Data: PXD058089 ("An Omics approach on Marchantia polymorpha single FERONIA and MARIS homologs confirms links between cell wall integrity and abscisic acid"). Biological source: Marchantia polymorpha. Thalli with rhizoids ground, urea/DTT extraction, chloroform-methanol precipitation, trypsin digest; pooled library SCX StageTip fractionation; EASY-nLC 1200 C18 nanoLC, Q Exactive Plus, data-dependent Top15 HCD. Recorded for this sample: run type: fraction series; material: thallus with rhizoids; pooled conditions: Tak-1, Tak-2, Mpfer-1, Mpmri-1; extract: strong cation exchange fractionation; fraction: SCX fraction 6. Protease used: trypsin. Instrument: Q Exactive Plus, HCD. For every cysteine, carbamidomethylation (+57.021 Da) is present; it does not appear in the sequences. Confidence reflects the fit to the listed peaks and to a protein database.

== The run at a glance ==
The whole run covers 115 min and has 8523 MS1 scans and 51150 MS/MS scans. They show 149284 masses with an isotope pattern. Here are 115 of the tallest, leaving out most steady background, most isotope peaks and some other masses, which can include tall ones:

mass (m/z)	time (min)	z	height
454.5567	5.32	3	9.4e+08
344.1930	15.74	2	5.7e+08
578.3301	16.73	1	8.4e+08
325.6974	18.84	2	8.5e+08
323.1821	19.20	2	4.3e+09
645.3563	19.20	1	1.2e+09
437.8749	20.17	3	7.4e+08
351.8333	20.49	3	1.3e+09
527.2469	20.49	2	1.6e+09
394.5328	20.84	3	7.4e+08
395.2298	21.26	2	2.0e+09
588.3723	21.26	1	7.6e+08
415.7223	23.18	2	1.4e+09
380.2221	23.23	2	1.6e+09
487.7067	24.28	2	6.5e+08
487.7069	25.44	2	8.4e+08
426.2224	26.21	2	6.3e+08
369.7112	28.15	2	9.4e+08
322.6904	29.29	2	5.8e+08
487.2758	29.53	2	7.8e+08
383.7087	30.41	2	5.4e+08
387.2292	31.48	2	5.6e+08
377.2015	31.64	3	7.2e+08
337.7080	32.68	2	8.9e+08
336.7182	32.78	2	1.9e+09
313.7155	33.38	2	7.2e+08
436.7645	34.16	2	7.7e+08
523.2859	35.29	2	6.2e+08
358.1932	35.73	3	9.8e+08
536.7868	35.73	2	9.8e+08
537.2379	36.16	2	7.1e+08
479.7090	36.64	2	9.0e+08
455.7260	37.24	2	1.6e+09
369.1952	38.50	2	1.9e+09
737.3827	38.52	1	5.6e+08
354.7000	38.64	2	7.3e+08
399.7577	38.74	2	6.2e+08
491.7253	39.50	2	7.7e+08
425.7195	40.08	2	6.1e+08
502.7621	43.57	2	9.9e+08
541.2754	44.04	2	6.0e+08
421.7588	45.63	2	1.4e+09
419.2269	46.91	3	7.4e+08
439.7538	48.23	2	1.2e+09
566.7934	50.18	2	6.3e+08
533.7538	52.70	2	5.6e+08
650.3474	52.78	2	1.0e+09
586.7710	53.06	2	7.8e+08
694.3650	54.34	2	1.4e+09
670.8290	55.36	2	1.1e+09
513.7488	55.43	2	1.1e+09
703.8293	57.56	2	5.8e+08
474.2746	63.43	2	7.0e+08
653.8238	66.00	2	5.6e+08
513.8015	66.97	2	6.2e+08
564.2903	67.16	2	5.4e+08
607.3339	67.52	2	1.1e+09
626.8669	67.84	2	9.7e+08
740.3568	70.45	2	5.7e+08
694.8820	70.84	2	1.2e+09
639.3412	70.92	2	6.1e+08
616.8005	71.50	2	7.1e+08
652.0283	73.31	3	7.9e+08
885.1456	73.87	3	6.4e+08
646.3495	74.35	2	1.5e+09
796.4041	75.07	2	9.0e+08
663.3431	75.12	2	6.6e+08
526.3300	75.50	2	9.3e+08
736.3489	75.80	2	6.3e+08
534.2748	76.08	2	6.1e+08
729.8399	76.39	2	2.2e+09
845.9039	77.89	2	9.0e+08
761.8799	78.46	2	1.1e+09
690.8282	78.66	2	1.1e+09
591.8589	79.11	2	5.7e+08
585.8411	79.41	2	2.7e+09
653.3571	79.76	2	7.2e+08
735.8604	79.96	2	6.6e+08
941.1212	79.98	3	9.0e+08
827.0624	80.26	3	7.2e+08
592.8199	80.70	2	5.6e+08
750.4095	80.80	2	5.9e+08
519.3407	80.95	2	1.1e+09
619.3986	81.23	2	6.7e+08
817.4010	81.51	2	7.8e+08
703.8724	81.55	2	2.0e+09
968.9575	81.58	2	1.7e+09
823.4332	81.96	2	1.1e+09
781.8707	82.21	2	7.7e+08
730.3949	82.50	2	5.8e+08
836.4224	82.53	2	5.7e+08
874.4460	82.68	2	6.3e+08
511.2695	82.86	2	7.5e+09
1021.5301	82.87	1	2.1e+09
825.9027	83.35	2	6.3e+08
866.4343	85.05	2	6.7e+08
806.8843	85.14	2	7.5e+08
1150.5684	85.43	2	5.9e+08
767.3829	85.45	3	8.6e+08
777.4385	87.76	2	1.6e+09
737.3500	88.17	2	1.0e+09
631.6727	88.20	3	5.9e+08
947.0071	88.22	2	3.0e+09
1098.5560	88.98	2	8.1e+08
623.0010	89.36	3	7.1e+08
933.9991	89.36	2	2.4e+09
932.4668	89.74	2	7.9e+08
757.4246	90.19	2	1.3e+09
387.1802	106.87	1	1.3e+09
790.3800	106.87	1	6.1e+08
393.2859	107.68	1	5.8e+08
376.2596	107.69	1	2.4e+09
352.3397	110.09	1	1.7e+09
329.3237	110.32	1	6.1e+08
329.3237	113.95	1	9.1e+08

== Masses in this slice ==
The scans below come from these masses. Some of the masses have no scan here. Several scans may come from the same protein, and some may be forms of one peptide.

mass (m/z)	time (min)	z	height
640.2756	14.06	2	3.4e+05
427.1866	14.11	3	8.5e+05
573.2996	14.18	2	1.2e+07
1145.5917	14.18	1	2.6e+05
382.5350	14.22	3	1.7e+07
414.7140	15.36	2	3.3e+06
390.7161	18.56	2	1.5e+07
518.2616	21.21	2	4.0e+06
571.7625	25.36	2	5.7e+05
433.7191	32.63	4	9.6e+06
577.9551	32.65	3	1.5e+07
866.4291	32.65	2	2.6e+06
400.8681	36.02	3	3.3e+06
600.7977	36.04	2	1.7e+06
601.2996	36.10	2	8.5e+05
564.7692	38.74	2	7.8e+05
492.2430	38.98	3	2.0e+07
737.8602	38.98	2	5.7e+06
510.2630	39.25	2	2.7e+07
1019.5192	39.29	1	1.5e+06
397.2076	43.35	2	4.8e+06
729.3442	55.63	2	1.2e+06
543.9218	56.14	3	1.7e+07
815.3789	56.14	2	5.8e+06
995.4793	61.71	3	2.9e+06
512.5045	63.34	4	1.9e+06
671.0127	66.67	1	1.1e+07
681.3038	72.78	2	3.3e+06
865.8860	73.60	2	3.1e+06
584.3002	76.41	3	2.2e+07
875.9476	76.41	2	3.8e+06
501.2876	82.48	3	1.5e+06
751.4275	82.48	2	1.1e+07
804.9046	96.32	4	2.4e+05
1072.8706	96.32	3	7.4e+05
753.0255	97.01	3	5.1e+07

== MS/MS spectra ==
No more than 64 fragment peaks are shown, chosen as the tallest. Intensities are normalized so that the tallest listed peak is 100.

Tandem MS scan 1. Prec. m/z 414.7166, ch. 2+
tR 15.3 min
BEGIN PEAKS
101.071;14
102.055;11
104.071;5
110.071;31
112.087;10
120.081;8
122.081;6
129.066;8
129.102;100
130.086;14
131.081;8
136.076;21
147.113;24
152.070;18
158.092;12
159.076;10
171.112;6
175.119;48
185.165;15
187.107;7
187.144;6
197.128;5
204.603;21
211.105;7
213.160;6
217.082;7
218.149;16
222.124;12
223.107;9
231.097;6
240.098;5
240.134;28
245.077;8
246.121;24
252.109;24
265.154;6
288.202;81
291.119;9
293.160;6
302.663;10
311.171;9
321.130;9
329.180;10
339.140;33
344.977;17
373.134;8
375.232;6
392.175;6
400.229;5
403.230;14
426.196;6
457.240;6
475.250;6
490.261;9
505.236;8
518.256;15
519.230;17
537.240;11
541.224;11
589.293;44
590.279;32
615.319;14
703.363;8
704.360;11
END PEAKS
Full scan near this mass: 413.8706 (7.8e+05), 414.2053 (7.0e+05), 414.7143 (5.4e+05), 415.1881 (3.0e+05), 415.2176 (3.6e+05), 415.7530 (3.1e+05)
Ions assigned: 175.119 y1 | 288.202 y2 | 403.230 y3 | 518.256 y4 | 589.293 y5 | 240.134 b2 | 311.171 b3 | 426.196 b4 | 541.224 b5 | 158.092 y1-NH3 | 222.124 b2-H2O | 223.107 b2-NH3 | 293.160 b3-H2O | 101.071 imm(Q) | 112.087 imm(R-NH3)
Peptide call: [Gln->pyro-Glu]-QKADDIR
Confidence in the match: probable
Alternative assignments: none in contention
From: ATP synthase subunit b, chloroplastic (atpF, P06291)

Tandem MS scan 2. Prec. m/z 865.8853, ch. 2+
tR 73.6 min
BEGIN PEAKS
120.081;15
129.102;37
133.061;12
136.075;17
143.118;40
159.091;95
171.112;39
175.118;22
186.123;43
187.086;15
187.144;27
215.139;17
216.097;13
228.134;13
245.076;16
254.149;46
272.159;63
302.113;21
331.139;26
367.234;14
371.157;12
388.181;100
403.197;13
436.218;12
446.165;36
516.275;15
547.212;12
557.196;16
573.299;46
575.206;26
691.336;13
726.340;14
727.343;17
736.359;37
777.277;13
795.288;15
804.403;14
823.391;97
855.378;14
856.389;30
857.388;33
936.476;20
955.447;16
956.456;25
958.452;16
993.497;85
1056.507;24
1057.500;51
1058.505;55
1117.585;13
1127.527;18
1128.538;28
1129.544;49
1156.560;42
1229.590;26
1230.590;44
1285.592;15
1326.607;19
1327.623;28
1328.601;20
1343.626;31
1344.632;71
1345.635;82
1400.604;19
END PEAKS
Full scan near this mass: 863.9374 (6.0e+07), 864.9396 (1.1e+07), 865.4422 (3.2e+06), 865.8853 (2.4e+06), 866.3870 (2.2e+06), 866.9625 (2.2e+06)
Ions assigned: 133.061 y1 | 388.181 y4 | 516.275 y5 | 573.299 y6 | 736.359 y7 | 823.391 y8 | 936.476 y9 | 993.497 y10 | 1156.560 y11 | 1285.592 y12 | 331.139 b3 | 446.165 b4 | 575.206 b5 | 795.288 b7 | 371.157 y4-NH3 | 403.197 y8-H2O^2 | 557.196 b5-H2O | 777.277 b7-H2O | 547.212 a5 | 436.218 internal SYGK | 136.075 imm(Y) | 159.091 imm(W)
Peptide call: SGWDEYGISYGKPSAN
Confidence in the match: secure
Alternative assignments: none in contention
From: Pectate lyase superfamily protein domain-containing protein (Mp_7g13870, A0AAF6BZB8)

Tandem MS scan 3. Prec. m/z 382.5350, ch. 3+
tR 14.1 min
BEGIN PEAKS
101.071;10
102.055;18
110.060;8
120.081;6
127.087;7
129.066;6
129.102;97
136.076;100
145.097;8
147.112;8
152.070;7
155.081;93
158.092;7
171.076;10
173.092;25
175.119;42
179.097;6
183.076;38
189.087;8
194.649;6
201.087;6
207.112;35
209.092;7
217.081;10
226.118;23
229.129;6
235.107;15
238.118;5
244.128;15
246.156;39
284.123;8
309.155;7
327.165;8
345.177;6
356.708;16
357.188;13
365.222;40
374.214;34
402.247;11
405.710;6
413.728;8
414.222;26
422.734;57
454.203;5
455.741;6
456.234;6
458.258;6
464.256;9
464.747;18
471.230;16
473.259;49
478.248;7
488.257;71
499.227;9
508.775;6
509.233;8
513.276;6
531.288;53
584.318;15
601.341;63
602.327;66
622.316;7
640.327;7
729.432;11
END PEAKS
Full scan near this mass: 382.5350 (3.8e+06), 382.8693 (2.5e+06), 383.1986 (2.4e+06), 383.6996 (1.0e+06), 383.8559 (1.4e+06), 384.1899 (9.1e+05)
Ions assigned: 175.119 y1 | 246.156 y2 | 374.214 y3 | 488.257 y4 | 601.341 y5 | 729.432 y6 | 365.222 y6^2 | 422.734 y7^2 | 473.259 y8^2 | 508.775 y9^2 | 201.087 b2 | 158.092 y1-NH3 | 229.129 y2-NH3 | 357.188 y3-NH3 | 179.097 y3-NH3^2 | 471.230 y4-NH3 | 584.318 y5-NH3 | 356.708 y6-NH3^2 | 413.728 y7-H2O^2 | 414.222 y7-NH3^2 | 464.256 y8-H2O^2 | 464.747 y8-NH3^2 | 183.076 b2-H2O | 284.123 b3-H2O | 640.327 b6-H2O | 102.055 a1 | 173.092 a2 | 189.087 internal TD-CO | 217.081 internal TD | 244.128 internal DK | 327.165 internal TDK-H2O | 345.177 internal TDK | 458.258 internal TDKL | 101.071 imm(Q)
Peptide call: EATDKLNQAR
Confidence in the match: secure
Alternative assignments: none in contention
From: ATP synthase subunit b, chloroplastic (atpF, P06291)

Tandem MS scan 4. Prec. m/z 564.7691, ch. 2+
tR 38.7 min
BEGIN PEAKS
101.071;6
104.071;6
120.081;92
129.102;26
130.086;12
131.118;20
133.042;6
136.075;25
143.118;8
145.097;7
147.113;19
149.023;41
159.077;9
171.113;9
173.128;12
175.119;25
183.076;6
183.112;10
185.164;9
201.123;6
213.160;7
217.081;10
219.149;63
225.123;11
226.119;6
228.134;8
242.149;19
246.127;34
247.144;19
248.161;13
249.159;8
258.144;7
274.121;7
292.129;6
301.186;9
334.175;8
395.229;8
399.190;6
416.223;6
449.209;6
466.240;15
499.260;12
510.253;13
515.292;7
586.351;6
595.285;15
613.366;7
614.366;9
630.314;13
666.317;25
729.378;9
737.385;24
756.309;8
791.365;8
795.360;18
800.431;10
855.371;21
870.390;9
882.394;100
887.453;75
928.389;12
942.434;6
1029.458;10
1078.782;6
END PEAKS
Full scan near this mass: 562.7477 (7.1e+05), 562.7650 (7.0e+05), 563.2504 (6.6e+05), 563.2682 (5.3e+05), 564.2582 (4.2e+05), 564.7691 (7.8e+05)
Ions assigned: 175.119 y1 | 466.240 y3 | 595.285 y4 | 666.317 y5 | 795.360 y6 | 882.394 y7 | 1029.458 y8 | 247.144 b2 | 334.175 b3 | 449.209 y3-NH3 | 219.149 a2 | 101.071 imm(Q) | 120.081 imm(F) | 136.075 imm(Y)
Peptide call: VFSEAEYQR
Confidence in the match: secure
Alternative assignments: none in contention
From: Sulfatase-modifying factor enzyme domain-containing protein (Mp_3g17070, A0AAF6B1P2)
Likely interfering peptide: IQSAVDVSGPR, 2+, precursor 564.80. Ions: 242.149 b2 | 416.223 y4 | 515.292 y5 | 630.314 y6 | 887.453 y9

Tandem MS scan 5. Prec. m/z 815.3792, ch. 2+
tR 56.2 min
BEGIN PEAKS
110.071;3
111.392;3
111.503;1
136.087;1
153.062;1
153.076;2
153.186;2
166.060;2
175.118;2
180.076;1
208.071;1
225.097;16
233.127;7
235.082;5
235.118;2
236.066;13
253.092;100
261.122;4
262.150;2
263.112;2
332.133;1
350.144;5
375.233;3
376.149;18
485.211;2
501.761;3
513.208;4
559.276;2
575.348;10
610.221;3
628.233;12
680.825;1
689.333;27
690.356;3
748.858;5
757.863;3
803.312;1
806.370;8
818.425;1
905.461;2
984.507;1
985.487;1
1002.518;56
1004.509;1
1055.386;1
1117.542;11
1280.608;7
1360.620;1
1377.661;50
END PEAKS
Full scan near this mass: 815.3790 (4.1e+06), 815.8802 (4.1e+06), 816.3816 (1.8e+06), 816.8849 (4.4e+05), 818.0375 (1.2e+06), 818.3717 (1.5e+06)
Ions assigned: 175.118 y1 | 262.150 y2 | 375.233 y3 | 575.348 y5 | 818.425 y7 | 905.461 y8 | 1002.518 y9 | 501.761 y9^2 | 1117.542 y10 | 559.276 y10^2 | 1280.608 y11 | 1377.661 y12 | 689.333 y12^2 | 757.863 y13^2 | 253.092 b2 | 350.144 b3 | 513.208 b4 | 628.233 b5 | 984.507 y9-H2O | 985.487 y9-NH3 | 1360.620 y12-NH3 | 680.825 y12-NH3^2 | 748.858 y13-H2O^2 | 235.082 b2-H2O | 332.133 b3-H2O | 610.221 b5-H2O | 225.097 a2 | 485.211 a4 | 806.370 precursor-H2O^2 | 233.127 internal PY-CO | 235.118 internal HP | 261.122 internal PY | 376.149 internal PYD | 110.071 imm(H)
Peptide call: DHPYDPSQDSILSR
Confidence in the match: secure
Alternative assignments: none in contention
From: V-type proton ATPase subunit F (AXG93_1842s1070, A0A176WFH7)

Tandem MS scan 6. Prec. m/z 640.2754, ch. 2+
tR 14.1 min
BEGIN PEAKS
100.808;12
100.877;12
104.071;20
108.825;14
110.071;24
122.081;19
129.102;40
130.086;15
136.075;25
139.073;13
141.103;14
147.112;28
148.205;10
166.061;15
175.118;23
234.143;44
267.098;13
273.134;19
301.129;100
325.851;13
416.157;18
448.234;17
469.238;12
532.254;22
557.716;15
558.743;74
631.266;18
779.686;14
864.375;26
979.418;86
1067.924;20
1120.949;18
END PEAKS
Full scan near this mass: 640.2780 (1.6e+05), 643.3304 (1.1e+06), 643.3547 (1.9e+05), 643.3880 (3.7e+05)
Ions assigned: 147.112 y1 | 234.143 y2 | 448.234 y4 | 979.418 y9 | 558.743 y10^2 | 301.129 b2 | 416.157 b3 | 129.102 y1-H2O | 130.086 y1-NH3 | 273.134 a2 | 631.266 precursor-H2O^2 | 110.071 imm(H) | 136.075 imm(Y)
Peptide call: YHDASEEDVSK
Confidence in the match: probable
Alternative assignments: none in contention
From: Retinoblastoma-related protein (MARPO_0131s0020, A0A2R6W850)

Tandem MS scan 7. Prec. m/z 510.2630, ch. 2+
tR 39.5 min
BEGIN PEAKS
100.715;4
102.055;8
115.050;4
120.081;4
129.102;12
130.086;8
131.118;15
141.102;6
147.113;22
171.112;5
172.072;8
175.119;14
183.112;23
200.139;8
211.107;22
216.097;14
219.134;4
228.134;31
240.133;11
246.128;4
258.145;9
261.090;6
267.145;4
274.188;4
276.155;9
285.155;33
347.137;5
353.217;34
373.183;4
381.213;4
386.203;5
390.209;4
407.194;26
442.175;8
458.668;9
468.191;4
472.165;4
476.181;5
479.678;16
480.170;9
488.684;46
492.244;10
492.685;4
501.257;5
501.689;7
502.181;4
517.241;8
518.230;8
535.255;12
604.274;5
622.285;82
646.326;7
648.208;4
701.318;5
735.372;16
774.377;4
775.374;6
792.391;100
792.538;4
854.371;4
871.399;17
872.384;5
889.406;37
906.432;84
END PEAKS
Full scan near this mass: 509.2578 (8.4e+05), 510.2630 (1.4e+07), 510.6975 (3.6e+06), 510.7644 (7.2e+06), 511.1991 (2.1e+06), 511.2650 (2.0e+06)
Ions assigned: 147.113 y1 | 276.155 y2 | 407.194 y3 | 535.255 y4 | 622.285 y5 | 735.372 y6 | 792.391 y7 | 906.432 y8 | 228.134 b2 | 285.155 b3 | 129.102 y1-H2O | 130.086 y1-NH3 | 258.145 y2-H2O | 517.241 y4-H2O | 518.230 y4-NH3 | 604.274 y5-H2O | 774.377 y7-H2O | 889.406 y8-NH3 | 211.107 b2-NH3 | 267.145 b3-H2O | 381.213 b4-NH3 | 200.139 a2 | 501.257 precursor-H2O^2 | 171.112 internal GL | 172.072 internal NG | 216.097 internal SQ | 261.090 internal ME | 347.137 internal SQM | 386.203 internal GLSQ | 476.181 internal SQME | 102.055 imm(E)
Peptide call: INGLSQMEK
Confidence in the match: secure
Alternative assignments: none in contention
From: ATP synthase subunit b, chloroplastic (atpF, P06291)

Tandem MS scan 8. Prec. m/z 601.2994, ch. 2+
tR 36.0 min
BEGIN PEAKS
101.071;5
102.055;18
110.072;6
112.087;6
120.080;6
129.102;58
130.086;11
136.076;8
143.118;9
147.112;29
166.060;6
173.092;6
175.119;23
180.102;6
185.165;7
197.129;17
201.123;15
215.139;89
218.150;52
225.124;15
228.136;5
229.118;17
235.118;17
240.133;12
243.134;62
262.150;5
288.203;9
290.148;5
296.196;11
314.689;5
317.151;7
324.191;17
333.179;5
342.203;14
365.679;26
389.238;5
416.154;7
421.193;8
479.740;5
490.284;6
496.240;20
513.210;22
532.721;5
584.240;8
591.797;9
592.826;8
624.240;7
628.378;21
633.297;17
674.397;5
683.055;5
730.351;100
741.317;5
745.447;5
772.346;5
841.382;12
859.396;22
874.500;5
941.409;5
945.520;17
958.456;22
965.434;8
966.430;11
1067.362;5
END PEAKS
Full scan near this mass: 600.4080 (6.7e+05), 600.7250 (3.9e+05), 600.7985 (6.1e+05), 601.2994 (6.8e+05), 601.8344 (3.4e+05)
Ions assigned: 147.112 y1 | 218.150 y2 | 333.179 y3 | 496.240 y4 | 633.297 y5 | 317.151 y5^2 | 730.351 y6 | 365.679 y6^2 | 859.396 y7 | 958.456 y8 | 479.740 y8^2 | 243.134 b2 | 342.203 b3 | 129.102 y1-H2O | 130.086 y1-NH3 | 201.123 y2-NH3 | 841.382 y7-H2O | 421.193 y7-H2O^2 | 225.124 b2-H2O | 324.191 b3-H2O | 965.434 b8-H2O | 102.055 a1 | 215.139 a2 | 591.797 precursor-H2O^2 | 229.118 internal VE | 235.118 internal PH | 416.154 internal HYD | 513.210 internal PHYD | 110.072 imm(H) | 136.076 imm(Y) | 966.430 b8-H2O M+1
Peptide call: ELVEPHYDAK via the M+1 peak
Confidence in the match: secure
Alternative assignments: none in contention
From: Uncharacterized protein (AXG93_167s1370, A0A176WQQ4)

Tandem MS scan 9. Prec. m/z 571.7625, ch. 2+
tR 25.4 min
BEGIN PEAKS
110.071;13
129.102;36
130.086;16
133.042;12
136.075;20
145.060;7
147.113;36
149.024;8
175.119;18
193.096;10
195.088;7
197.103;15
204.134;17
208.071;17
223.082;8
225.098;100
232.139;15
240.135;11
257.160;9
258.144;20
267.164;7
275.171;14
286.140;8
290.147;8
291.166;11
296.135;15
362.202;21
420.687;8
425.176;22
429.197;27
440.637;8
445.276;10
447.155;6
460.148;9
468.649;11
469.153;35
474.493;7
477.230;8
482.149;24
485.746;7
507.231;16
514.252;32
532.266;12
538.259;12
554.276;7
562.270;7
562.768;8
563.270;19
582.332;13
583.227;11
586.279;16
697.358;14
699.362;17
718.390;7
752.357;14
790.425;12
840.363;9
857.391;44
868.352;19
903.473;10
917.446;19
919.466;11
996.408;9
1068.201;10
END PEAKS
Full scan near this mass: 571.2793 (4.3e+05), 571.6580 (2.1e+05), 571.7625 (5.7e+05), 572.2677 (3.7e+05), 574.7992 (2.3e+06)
Ions assigned: 147.113 y1 | 275.171 y2 | 445.276 y4 | 582.332 y5 | 697.358 y6 | 857.391 y7 | 429.197 y7^2 | 485.746 y8^2 | 514.252 y9^2 | 286.140 b3 | 868.352 b8 | 996.408 b9 | 129.102 y1-H2O | 130.086 y1-NH3 | 257.160 y2-H2O | 840.363 y7-NH3 | 420.687 y7-NH3^2 | 477.230 y8-NH3^2 | 145.060 a2 | 258.144 a3 | 562.768 precursor-H2O^2 | 110.071 imm(H) | 133.042 imm(C(cam))
Peptide call: DGICDHGIQK
Confidence in the match: probable
Alternative assignments: none in contention
From: Pectate lyase superfamily protein domain-containing protein (Mp_7g13870, A0AAF6BZB8)

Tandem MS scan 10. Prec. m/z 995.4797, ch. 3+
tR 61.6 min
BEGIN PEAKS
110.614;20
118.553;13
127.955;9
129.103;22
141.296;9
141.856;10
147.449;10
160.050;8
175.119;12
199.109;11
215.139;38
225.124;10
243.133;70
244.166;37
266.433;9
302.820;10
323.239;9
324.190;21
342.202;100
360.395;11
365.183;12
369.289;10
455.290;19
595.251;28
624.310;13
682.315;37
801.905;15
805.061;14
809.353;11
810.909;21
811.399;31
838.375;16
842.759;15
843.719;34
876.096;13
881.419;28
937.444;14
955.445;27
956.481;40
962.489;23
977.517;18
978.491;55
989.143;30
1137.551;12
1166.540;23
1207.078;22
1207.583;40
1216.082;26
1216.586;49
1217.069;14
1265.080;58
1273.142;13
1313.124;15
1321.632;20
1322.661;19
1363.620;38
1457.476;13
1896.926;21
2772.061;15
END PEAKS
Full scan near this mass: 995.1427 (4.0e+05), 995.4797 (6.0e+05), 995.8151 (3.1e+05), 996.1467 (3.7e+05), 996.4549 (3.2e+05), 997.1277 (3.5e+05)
Ions assigned: -
Peptide call: no confident match

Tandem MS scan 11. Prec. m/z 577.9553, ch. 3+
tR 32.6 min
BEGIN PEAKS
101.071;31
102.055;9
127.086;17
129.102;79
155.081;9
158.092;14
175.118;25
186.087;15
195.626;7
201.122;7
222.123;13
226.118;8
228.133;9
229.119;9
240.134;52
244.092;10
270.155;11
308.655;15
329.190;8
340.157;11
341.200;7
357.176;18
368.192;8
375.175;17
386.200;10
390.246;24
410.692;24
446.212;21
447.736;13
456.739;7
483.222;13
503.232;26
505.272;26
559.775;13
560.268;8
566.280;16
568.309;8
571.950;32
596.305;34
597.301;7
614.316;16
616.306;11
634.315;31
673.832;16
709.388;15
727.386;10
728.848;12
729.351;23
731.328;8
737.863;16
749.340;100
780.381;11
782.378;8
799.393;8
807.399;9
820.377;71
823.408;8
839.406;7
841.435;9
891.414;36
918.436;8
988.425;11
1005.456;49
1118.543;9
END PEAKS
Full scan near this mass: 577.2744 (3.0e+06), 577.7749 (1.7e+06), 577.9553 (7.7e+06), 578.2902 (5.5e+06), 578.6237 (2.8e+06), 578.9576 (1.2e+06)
Ions assigned: 175.118 y1 | 390.246 y3 | 195.626 y3^2 | 505.272 y4 | 634.315 y5 | 749.340 y6 | 375.175 y6^2 | 820.377 y7 | 410.692 y7^2 | 891.414 y8 | 446.212 y8^2 | 1005.456 y9 | 503.232 y9^2 | 1118.543 y10 | 559.775 y10^2 | 616.306 y11^2 | 673.832 y12^2 | 737.863 y13^2 | 386.200 b3 | 614.316 b5 | 727.386 b6 | 841.435 b7 | 456.739 b8^2 | 158.092 y1-NH3 | 308.655 y5-H2O^2 | 731.328 y6-H2O | 988.425 y9-NH3 | 728.848 y13-H2O^2 | 729.351 y13-NH3^2 | 240.134 b2-H2O | 368.192 b3-H2O | 483.222 b4-H2O | 596.305 b5-H2O | 709.388 b6-H2O | 447.736 b8-H2O^2 | 102.055 a1 | 571.950 precursor-H2O^3 | 186.087 internal NA | 201.122 internal DL-CO | 228.133 internal IN | 229.119 internal DL | 244.092 internal QD | 357.176 internal QDL | 101.071 imm(Q)
Peptide call: EKQDLINAADEDSKR
Confidence in the match: secure
Alternative assignments: none in contention
From: ATP synthase subunit b, chloroplastic (atpF, P06291)

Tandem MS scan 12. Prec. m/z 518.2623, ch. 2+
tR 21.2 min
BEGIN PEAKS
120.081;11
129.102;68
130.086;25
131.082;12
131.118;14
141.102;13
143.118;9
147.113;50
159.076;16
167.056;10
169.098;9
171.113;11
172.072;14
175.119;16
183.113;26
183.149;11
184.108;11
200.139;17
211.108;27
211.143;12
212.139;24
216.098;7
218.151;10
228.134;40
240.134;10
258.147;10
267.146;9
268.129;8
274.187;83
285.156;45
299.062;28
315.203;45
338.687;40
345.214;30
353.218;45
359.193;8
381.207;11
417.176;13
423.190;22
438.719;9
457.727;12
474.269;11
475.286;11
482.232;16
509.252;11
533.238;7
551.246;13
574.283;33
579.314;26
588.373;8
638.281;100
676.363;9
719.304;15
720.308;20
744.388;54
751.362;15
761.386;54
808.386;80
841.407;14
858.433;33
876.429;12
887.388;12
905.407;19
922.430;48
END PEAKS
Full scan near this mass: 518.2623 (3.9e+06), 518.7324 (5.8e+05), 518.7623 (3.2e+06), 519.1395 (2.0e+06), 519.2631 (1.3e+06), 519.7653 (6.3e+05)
Relative to scan 7, this peptide measures about 16.00 Da heavier. Recurring here: that scan's b2, b3 and y1. Moved by the same mass: scan 7's y3 to 423.190, y4 to 551.246, y5 to 638.281, y6 to 751.362, y7 to 808.386.
Ions assigned: 147.113 y1 | 423.190 y3 | 551.246 y4 | 638.281 y5 | 751.362 y6 | 808.386 y7 | 922.430 y8 | 228.134 b2 | 285.156 b3 | 129.102 y1-H2O | 130.086 y1-NH3 | 258.147 y2-H2O | 359.193 y3-CH4SO | 533.238 y4-H2O | 574.283 y5-CH4SO | 744.388 y7-CH4SO | 858.433 y8-CH4SO | 905.407 y8-NH3 | 211.108 b2-NH3 | 267.146 b3-H2O | 268.129 b3-NH3 | 200.139 a2 | 509.252 precursor-H2O^2
Peptide call: INGLSQM[Oxidation]EK
Confidence in the match: secure
Alternative assignments: none in contention
From: ATP synthase subunit b, chloroplastic (atpF, P06291)

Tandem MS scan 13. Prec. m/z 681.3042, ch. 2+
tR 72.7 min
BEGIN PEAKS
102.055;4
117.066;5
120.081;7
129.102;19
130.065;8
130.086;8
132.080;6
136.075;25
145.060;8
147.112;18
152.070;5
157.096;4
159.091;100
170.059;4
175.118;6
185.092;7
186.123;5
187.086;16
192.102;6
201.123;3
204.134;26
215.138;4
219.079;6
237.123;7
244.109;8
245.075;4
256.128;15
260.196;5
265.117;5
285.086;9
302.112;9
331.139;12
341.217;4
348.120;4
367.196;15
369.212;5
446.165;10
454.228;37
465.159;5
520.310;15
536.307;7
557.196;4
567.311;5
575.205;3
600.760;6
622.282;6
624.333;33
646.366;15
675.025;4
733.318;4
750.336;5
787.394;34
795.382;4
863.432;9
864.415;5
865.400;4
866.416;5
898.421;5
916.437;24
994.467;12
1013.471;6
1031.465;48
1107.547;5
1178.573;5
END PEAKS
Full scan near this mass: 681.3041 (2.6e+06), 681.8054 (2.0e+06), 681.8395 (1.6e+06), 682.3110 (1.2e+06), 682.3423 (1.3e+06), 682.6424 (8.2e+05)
Against scan 2, this peptide measures about 369.16 Da lighter. Recurring here: scan 2's b3, b4 and b5. Moved by the same mass: that scan's y5 to 147.112 (y1 here), y6 to 204.134 (y2 here), y7 to 367.196 (y3 here), y8 to 454.228 (y4 here), y9 to 567.311 (y5 here).
Ions assigned: 147.112 y1 | 204.134 y2 | 367.196 y3 | 454.228 y4 | 567.311 y5 | 624.333 y6 | 787.394 y7 | 916.437 y8 | 1031.465 y9 | 145.060 b2 | 331.139 b3 | 446.165 b4 | 575.205 b5 | 129.102 y1-H2O | 130.086 y1-NH3 | 186.123 y2-H2O | 898.421 y8-H2O | 600.760 y10-NH3^2 | 557.196 b5-H2O | 117.066 a2 | 201.123 internal IS | 244.109 internal GW | 245.075 internal DE | 302.112 internal WD | 465.159 internal DEYG | 102.055 imm(E) | 136.075 imm(Y) | 159.091 imm(W)
Peptide call: SGWDEYGISYGK
Confidence in the match: secure
Alternative assignments: none in contention
From: Pectate lyase superfamily protein domain-containing protein (Mp_7g13870, A0AAF6BZB8)

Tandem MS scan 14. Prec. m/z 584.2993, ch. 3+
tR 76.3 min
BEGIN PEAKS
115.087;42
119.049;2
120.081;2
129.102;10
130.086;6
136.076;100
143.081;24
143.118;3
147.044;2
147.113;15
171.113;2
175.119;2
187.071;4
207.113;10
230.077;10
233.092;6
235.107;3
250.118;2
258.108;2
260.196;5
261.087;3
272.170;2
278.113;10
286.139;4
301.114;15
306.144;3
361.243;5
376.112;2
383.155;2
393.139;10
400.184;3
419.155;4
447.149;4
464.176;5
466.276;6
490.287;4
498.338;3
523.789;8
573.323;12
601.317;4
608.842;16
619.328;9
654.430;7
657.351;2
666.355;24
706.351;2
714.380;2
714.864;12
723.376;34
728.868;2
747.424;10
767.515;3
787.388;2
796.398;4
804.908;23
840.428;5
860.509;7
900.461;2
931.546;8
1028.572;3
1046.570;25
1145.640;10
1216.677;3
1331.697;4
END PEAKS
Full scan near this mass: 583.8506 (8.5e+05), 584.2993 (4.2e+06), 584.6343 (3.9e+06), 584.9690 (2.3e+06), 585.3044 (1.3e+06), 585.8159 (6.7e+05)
Ions assigned: 147.113 y1 | 260.196 y2 | 361.243 y3 | 490.287 y4 | 619.328 y5 | 747.424 y6 | 860.509 y7 | 931.546 y8 | 466.276 y8^2 | 1046.570 y9 | 523.789 y9^2 | 1145.640 y10 | 573.323 y10^2 | 1216.677 y11 | 608.842 y11^2 | 1331.697 y12 | 666.355 y12^2 | 723.376 y13^2 | 804.908 y14^2 | 840.428 y15^2 | 143.081 b2 | 306.144 b3 | 129.102 y1-H2O | 130.086 y1-NH3 | 601.317 y5-H2O | 657.351 y12-H2O^2 | 714.864 y13-NH3^2 | 796.398 y14-NH3^2 | 115.087 a2 | 143.118 internal AV-CO | 171.113 internal AV | 187.071 internal DA | 207.113 internal AY-CO | 230.077 internal ND | 235.107 internal AY | 250.118 internal YN-CO | 278.113 internal YN | 286.139 internal DAV | 301.114 internal NDA | 393.139 internal YND | 400.184 internal NDAV | 464.176 internal AYND | 136.076 imm(Y)
Peptide call: AAYNDAVDALKEETLK
Confidence in the match: secure
Alternative assignments: none in contention
From: Uncharacterized protein (AXG93_2016s1140, A0A176VV83)

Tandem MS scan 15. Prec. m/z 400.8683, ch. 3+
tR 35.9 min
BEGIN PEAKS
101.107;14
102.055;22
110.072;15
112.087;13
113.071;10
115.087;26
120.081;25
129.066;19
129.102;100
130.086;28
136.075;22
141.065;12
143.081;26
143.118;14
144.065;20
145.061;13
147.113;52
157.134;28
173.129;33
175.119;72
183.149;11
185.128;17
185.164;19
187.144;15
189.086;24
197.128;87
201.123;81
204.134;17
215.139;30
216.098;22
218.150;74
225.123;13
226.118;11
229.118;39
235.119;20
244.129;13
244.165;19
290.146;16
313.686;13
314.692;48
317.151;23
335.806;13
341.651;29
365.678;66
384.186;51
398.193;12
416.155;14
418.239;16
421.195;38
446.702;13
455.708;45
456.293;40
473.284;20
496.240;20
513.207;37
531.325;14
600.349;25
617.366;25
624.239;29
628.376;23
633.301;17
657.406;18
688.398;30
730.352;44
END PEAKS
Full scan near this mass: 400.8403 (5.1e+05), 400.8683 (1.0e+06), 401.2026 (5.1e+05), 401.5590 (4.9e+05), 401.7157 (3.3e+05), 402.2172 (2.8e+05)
Ions assigned: 147.113 y1 | 218.150 y2 | 496.240 y4 | 633.301 y5 | 317.151 y5^2 | 730.352 y6 | 365.678 y6^2 | 129.102 y1-H2O | 130.086 y1-NH3 | 201.123 y2-NH3 | 421.195 y7-H2O^2 | 225.123 b2-H2O | 102.055 a1 | 215.139 a2 | 416.155 internal HYD | 513.207 internal PHYD | 101.107 imm(K) | 110.072 imm(H) | 136.075 imm(Y)
Peptide call: ELVEPHYDAK
Confidence in the match: secure
Alternative assignments: none in contention
From: Uncharacterized protein (AXG93_167s1370, A0A176WQQ4)

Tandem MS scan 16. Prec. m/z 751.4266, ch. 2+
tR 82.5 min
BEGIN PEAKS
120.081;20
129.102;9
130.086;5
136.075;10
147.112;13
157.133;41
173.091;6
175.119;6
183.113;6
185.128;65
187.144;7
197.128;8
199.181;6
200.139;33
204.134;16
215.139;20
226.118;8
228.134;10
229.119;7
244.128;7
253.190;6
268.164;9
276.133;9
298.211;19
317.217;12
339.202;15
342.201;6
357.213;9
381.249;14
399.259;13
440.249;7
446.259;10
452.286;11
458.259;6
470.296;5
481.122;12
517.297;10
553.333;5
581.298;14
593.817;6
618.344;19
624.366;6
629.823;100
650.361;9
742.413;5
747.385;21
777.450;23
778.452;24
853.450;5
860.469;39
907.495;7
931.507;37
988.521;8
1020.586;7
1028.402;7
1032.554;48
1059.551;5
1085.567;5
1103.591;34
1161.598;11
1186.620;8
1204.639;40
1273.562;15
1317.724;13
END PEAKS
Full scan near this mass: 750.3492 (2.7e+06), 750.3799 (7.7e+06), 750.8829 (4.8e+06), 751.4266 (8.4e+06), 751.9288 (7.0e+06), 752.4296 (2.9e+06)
Ions assigned: 147.112 y1 | 204.134 y2 | 317.217 y3 | 446.259 y4 | 517.297 y5 | 618.344 y6 | 747.385 y7 | 860.469 y8 | 931.507 y9 | 1032.554 y10 | 1103.591 y11 | 1204.639 y12 | 1317.724 y13 | 185.128 b2 | 298.211 b3 | 399.259 b4 | 470.296 b5 | 129.102 y1-H2O | 130.086 y1-NH3 | 1186.620 y12-H2O | 593.817 y12-H2O^2 | 650.361 y13-H2O^2 | 381.249 b4-H2O | 452.286 b5-H2O | 553.333 b6-H2O | 624.366 b7-H2O | 157.133 a2 | 742.413 precursor-H2O^2 | 173.091 internal TA | 187.144 internal LT-CO | 197.128 internal LT-H2O | 215.139 internal LT | 226.118 internal ATA-H2O | 244.128 internal ATA | 357.213 internal ATAL
Peptide call: ALLTATALETAELGK
Confidence in the match: secure
Alternative assignments: none in contention
From: Uncharacterized protein (AXG93_2016s1140, A0A176VV83)

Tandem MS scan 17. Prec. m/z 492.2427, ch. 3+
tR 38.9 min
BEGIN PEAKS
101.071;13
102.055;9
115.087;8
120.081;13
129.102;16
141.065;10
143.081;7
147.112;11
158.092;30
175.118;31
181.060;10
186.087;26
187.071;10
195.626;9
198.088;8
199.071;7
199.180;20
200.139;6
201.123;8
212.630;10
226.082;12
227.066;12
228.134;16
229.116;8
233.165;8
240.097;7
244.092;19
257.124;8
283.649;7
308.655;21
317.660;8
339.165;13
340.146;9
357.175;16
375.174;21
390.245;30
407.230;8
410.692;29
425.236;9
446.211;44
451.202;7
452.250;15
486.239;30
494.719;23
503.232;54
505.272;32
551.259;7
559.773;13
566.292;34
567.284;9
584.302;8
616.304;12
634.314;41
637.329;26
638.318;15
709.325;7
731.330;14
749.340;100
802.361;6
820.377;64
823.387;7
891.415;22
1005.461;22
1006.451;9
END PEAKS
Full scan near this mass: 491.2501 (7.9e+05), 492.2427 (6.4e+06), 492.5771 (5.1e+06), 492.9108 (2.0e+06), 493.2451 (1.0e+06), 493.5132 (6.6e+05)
Relative to scan 11, this peptide measures about 257.14 Da lighter. The peaks in common include scan 11's y6^2, y7, y7^2, y8, y8^2, y9, y9^2 and y10^2. Shifted by that mass: scan 11's b5 to 357.175 (b3 here), b7 to 584.302 (b5 here).
Ions assigned: 175.118 y1 | 390.245 y3 | 195.626 y3^2 | 505.272 y4 | 634.314 y5 | 317.660 y5^2 | 749.340 y6 | 375.174 y6^2 | 820.377 y7 | 410.692 y7^2 | 891.415 y8 | 446.211 y8^2 | 1005.461 y9 | 503.232 y9^2 | 559.773 y10^2 | 244.092 b2 | 357.175 b3 | 584.302 b5 | 158.092 y1-NH3 | 616.304 y5-H2O | 308.655 y5-H2O^2 | 731.330 y6-H2O | 802.361 y7-H2O | 494.719 y9-NH3^2 | 551.259 y10-NH3^2 | 226.082 b2-H2O | 227.066 b2-NH3 | 339.165 b3-H2O | 340.146 b3-NH3 | 452.250 b4-H2O | 566.292 b5-H2O | 637.329 b6-H2O | 638.318 b6-NH3 | 823.387 b8-H2O | 101.071 a1 | 486.239 precursor-H2O^3 | 115.087 internal AA-CO | 143.081 internal AA | 186.087 internal NA | 187.071 internal AD | 200.139 internal IN-CO | 201.123 internal DL-CO | 228.134 internal IN | 229.116 internal DL | 257.124 internal NAA | 102.055 imm(E)
Peptide call: QDLINAADEDSKR
Confidence in the match: secure
Alternative assignments: none in contention
From: ATP synthase subunit b, chloroplastic (atpF, P06291)

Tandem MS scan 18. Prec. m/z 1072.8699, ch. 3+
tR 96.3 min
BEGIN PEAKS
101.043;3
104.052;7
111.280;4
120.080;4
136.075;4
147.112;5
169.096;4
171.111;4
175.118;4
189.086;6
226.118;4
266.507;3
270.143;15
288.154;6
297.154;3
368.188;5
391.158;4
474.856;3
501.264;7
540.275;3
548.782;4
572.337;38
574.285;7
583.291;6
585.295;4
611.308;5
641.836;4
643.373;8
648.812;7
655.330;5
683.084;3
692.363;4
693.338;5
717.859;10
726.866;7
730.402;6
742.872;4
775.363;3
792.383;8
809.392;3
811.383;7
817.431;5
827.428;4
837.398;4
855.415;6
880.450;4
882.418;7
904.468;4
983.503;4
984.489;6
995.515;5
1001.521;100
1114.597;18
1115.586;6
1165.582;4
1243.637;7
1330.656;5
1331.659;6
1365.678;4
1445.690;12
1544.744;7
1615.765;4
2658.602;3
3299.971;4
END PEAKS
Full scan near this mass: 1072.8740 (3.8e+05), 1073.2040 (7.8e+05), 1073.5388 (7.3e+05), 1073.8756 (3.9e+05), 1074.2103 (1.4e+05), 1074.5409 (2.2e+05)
Ions assigned: 147.112 y1 | 572.337 y5 | 643.373 y6 | 730.402 y7 | 817.431 y8 | 904.468 y9 | 1001.521 y10 | 501.264 y10^2 | 1114.597 y11 | 1243.637 y12 | 1445.690 y14 | 189.086 b2 | 288.154 b3 | 655.330 b8 | 827.428 b10 | 983.503 y10-H2O | 984.489 y10-NH3 | 270.143 b3-H2O | 880.450 b11-H2O | 1365.678 b16-H2O | 169.096 internal PA | 171.111 internal AV | 226.118 internal PAG | 297.154 internal PAGA | 368.188 internal PAGAA | 104.052 imm(M)
Peptide call: STVPAGAATAAAEALTSMAVDSELPSSSAPTNLK
Confidence in the match: probable
Alternative assignments: none in contention
From: Uncharacterized protein (AXG93_167s1370, A0A176WQQ4)

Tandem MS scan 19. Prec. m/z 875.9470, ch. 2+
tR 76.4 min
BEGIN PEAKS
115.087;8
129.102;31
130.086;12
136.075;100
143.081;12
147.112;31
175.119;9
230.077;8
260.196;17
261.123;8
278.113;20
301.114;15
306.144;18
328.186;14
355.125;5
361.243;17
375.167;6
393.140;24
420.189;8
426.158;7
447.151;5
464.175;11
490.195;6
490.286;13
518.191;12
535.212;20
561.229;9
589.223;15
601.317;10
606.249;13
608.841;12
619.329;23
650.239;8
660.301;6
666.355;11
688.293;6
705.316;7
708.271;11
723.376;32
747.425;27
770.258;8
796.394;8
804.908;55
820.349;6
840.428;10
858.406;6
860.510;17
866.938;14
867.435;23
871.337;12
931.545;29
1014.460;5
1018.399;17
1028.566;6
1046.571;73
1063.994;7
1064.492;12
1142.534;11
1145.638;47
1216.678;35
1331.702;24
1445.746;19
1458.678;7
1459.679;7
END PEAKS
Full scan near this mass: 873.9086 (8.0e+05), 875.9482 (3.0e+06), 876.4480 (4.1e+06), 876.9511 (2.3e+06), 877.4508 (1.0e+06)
The same neutral mass as scan 14, at another charge and at about the same time. The peaks in common include scan 14's y10, y11, y11^2, y12, y12^2, y13^2, y14^2 and y15^2.
Ions assigned: 147.112 y1 | 260.196 y2 | 361.243 y3 | 490.286 y4 | 619.329 y5 | 747.425 y6 | 860.510 y7 | 931.545 y8 | 1046.571 y9 | 1145.638 y10 | 1216.678 y11 | 608.841 y11^2 | 1331.702 y12 | 666.355 y12^2 | 1445.746 y13 | 723.376 y13^2 | 804.908 y14^2 | 840.428 y15^2 | 143.081 b2 | 306.144 b3 | 420.189 b4 | 535.212 b5 | 606.249 b6 | 705.316 b7 | 820.349 b8 | 129.102 y1-H2O | 130.086 y1-NH3 | 601.317 y5-H2O | 1028.566 y9-H2O | 796.394 y14-NH3^2 | 518.191 b5-NH3 | 589.223 b6-NH3 | 688.293 b7-NH3 | 115.087 a2 | 866.938 precursor-H2O^2 | 867.435 precursor-NH3^2 | 230.077 internal ND | 278.113 internal YN | 301.114 internal NDA | 393.140 internal YND | 464.175 internal AYND | 136.075 imm(Y)
Peptide call: AAYNDAVDALKEETLK
Confidence in the match: secure
Alternative assignments: none in contention
From: Uncharacterized protein (AXG93_2016s1140, A0A176VV83)

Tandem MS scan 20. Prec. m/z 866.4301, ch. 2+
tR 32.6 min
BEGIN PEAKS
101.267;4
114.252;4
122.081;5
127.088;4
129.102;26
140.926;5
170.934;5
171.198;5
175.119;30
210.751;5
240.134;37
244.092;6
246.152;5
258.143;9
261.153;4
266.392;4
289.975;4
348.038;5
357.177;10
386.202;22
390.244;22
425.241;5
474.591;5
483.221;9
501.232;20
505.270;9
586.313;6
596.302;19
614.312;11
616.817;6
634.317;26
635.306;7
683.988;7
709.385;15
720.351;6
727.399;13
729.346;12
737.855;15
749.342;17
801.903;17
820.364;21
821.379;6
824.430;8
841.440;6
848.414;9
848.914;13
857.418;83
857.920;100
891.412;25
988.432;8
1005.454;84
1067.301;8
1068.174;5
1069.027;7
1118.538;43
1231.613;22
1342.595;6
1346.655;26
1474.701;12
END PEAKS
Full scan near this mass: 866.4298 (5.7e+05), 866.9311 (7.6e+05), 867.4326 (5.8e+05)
Same neutral mass as scan 11, in a different charge state and at about the same time. Recurring here: scan 11's y4, y5, y6, y7, y8, y9, y10 and y13^2.
Ions assigned: 175.119 y1 | 390.244 y3 | 505.270 y4 | 634.317 y5 | 749.342 y6 | 820.364 y7 | 891.412 y8 | 1005.454 y9 | 1118.538 y10 | 1231.613 y11 | 1346.655 y12 | 1474.701 y13 | 737.855 y13^2 | 801.903 y14^2 | 258.143 b2 | 386.202 b3 | 501.232 b4 | 614.312 b5 | 727.399 b6 | 841.440 b7 | 1342.595 b12 | 988.432 y9-NH3 | 729.346 y13-NH3^2 | 240.134 b2-H2O | 483.221 b4-H2O | 596.302 b5-H2O | 709.385 b6-H2O | 586.313 a5 | 857.418 precursor-H2O^2 | 857.920 precursor-NH3^2 | 244.092 internal QD | 357.177 internal QDL
Peptide call: EKQDLINAADEDSKR
Confidence in the match: secure
Alternative assignments: none in contention
From: ATP synthase subunit b, chloroplastic (atpF, P06291)

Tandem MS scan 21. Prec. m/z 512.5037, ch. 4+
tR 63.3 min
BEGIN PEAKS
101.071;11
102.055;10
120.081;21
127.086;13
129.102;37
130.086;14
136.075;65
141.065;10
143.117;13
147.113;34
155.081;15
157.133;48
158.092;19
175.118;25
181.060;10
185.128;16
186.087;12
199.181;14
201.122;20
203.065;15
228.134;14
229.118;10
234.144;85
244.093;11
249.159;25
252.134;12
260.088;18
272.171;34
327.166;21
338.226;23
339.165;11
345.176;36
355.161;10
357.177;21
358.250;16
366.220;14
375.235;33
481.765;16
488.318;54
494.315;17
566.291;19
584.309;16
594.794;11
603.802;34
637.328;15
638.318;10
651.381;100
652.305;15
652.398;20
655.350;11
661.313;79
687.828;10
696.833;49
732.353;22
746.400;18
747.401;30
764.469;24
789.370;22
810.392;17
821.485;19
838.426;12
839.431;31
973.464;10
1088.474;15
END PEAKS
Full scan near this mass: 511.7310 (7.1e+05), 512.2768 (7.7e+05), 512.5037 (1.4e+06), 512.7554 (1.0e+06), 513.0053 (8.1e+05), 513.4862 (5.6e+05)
Relative to scan 17, this peptide measures about 572.28 Da heavier. Recurring here: scan 17's b2, b3 and b5. Shifted by that mass, divided by the ion's charge: that scan's y1 to 747.401 (y6 here), y3^2 to 481.765 (y8^2 here), y5^2 to 603.802 (y10^2 here), y6^2 to 661.313 (y11^2 here), y7^2 to 696.833 (y12^2 here).
Ions assigned: 147.113 y1 | 234.144 y2 | 747.401 y6 | 481.765 y8^2 | 603.802 y10^2 | 661.313 y11^2 | 696.833 y12^2 | 732.353 y13^2 | 789.370 y14^2 | 244.093 b2 | 357.177 b3 | 584.309 b5 | 655.350 b6 | 129.102 y1-H2O | 130.086 y1-NH3 | 594.794 y10-H2O^2 | 652.305 y11-H2O^2 | 687.828 y12-H2O^2 | 339.165 b3-H2O | 566.291 b5-H2O | 637.328 b6-H2O | 638.318 b6-NH3 | 101.071 a1 | 102.055 imm(E)
Peptide call: QDLINAADEDSKRLEDSK
Confidence in the match: secure
Alternative assignments: none in contention
From: ATP synthase subunit b, chloroplastic (atpF, P06291)

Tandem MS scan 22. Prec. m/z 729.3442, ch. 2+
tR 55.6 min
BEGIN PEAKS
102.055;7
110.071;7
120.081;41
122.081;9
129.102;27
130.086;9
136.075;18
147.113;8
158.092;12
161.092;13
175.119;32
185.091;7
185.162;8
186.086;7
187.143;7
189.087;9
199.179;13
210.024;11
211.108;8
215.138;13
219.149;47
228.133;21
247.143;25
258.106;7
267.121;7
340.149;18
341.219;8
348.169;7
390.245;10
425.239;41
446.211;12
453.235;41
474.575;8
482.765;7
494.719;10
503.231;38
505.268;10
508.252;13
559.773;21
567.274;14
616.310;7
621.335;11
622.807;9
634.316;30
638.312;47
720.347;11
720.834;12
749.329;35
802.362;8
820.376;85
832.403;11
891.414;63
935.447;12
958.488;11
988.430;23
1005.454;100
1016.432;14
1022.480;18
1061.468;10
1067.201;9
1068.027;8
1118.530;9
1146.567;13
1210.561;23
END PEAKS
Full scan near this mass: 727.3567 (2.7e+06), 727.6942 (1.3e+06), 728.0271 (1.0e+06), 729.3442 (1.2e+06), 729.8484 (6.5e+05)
Compared with scan 17, this peptide measures about 17.03 Da lighter. Shared peaks include scan 17's y4, y5, y7, y8, y8^2, y9, y9^2 and y10^2. Shifted by that mass: scan 17's b3 to 340.149, b5 to 567.274.
Ions assigned: 175.119 y1 | 390.245 y3 | 505.268 y4 | 634.316 y5 | 820.376 y7 | 891.414 y8 | 446.211 y8^2 | 1005.454 y9 | 503.231 y9^2 | 1118.530 y10 | 559.773 y10^2 | 616.310 y11^2 | 340.149 b3 | 453.235 b4 | 567.274 b5 | 638.312 b6 | 158.092 y1-NH3 | 802.362 y7-H2O | 988.430 y9-NH3 | 494.719 y9-NH3^2 | 425.239 a4 | 720.834 precursor-NH3^2 | 186.086 internal NA | 228.133 internal IN | 258.106 internal AAD | 341.219 internal LIN | 102.055 imm(E)
Peptide call: [Gln->pyro-Glu]-QDLINAADEDSKR
Confidence in the match: secure
Alternative assignments: none in contention
From: ATP synthase subunit b, chloroplastic (atpF, P06291)

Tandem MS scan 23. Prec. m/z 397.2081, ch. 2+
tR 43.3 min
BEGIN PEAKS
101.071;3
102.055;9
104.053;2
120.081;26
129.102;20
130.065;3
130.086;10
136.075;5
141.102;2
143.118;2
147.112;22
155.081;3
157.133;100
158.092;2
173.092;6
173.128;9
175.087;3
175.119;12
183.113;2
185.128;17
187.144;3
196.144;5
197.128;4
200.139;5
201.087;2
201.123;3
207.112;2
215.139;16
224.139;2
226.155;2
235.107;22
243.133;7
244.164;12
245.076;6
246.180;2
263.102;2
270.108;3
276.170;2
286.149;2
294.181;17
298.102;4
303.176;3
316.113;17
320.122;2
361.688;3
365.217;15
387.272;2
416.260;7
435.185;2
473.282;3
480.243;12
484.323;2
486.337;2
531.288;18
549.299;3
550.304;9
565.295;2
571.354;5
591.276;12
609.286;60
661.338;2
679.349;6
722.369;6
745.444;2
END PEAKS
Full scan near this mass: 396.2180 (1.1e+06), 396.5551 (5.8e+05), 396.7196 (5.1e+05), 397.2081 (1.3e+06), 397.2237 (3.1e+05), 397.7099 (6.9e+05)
Ions assigned: 147.112 y1 | 294.181 y2 | 365.217 y3 | 480.243 y4 | 609.286 y5 | 722.369 y6 | 361.688 y6^2 | 185.128 b2 | 129.102 y1-H2O | 130.086 y1-NH3 | 276.170 y2-H2O | 591.276 y5-H2O | 157.133 a2 | 215.139 internal IE-CO | 243.133 internal IE | 245.076 internal ED | 298.102 internal EDA-H2O | 316.113 internal EDA | 102.055 imm(E) | 120.081 imm(F)
Peptide call: AIEDAFK
Confidence in the match: secure
Alternative assignments: none in contention
From: V-type proton ATPase subunit F (AXG93_1842s1070, A0A176WFH7)

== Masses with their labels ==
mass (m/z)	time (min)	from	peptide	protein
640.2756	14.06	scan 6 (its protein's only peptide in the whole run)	YHDASEEDVSK	Retinoblastoma-related protein (A0A2R6W850) (rests on one peptide)
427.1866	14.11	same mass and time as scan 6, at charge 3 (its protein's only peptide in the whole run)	YHDASEEDVSK	Retinoblastoma-related protein (A0A2R6W850) (rests on one peptide)
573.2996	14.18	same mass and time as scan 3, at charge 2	EATDKLNQAR	atpF
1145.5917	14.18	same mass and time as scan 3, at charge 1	EATDKLNQAR	atpF
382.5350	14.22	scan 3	EATDKLNQAR	atpF
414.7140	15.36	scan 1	[Gln->pyro-Glu]-QKADDIR	atpF
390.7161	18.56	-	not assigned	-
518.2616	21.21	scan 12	INGLSQM[Oxidation]EK	atpF
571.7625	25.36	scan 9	DGICDHGIQK	Pectate lyase superfamily protein domain-containing protein (A0AAF6BZB8)
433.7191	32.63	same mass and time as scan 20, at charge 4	EKQDLINAADEDSKR	atpF
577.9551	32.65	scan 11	EKQDLINAADEDSKR	atpF
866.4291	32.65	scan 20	EKQDLINAADEDSKR	atpF
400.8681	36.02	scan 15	ELVEPHYDAK	Uncharacterized protein (A0A176WQQ4)
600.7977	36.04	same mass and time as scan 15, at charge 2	ELVEPHYDAK	Uncharacterized protein (A0A176WQQ4)
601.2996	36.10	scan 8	ELVEPHYDAK via the M+1 peak	Uncharacterized protein (A0A176WQQ4)
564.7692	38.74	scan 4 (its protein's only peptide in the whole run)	VFSEAEYQR	Sulfatase-modifying factor enzyme domain-containing protein (A0AAF6B1P2) (rests on one peptide)
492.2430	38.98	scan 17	QDLINAADEDSKR	atpF
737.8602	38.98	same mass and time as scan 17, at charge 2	QDLINAADEDSKR	atpF
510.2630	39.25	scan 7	INGLSQMEK	atpF
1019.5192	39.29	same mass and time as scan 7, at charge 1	INGLSQMEK	atpF
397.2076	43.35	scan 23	AIEDAFK	V-type proton ATPase subunit F (A0A176WFH7)
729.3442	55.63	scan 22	[Gln->pyro-Glu]-QDLINAADEDSKR	atpF
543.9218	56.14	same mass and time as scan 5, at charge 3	DHPYDPSQDSILSR	V-type proton ATPase subunit F (A0A176WFH7)
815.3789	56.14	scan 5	DHPYDPSQDSILSR	V-type proton ATPase subunit F (A0A176WFH7)
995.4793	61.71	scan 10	not assigned	-
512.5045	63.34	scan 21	QDLINAADEDSKRLEDSK	atpF
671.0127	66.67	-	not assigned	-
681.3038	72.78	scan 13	SGWDEYGISYGK	Pectate lyase superfamily protein domain-containing protein (A0AAF6BZB8)
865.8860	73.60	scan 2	SGWDEYGISYGKPSAN	Pectate lyase superfamily protein domain-containing protein (A0AAF6BZB8)
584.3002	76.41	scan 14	AAYNDAVDALKEETLK	Uncharacterized protein (A0A176VV83)
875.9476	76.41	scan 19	AAYNDAVDALKEETLK	Uncharacterized protein (A0A176VV83)
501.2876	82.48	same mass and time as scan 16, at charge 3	ALLTATALETAELGK	Uncharacterized protein (A0A176VV83)
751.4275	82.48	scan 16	ALLTATALETAELGK	Uncharacterized protein (A0A176VV83)
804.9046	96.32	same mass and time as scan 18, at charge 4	STVPAGAATAAAEALTSMAVDSELPSSSAPTNLK	Uncharacterized protein (A0A176WQQ4)
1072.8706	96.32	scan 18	STVPAGAATAAAEALTSMAVDSELPSSSAPTNLK	Uncharacterized protein (A0A176WQQ4)
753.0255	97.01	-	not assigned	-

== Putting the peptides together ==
- Scans 1, 3, 7, 11, 12, 17, 20, 21 and 22: 6 peptides of ATP synthase subunit b, chloroplastic (atpF, P06291). These scans cover residues 73-82 and 90-125 of its 184 residues.
- Scans 2, 9 and 13: 3 peptides of Pectate lyase superfamily protein domain-containing protein (Mp_7g13870, A0AAF6BZB8). These scans cover residues 61-70 and 291-306 of its 521 residues.
- Scans 5 and 23: 2 peptides of V-type proton ATPase subunit F (AXG93_1842s1070, A0A176WFH7). These scans cover residues 53-59 and 101-114 of its 128 residues.
- Scans 8, 15 and 18: 2 peptides of Uncharacterized protein (AXG93_167s1370, A0A176WQQ4). These scans cover residues 19-28 and 65-98 of its 129 residues.
- Scans 14, 16 and 19: 2 peptides of Uncharacterized protein (AXG93_2016s1140, A0A176VV83). These scans cover residues 111-126 and 162-176 of its 358 residues.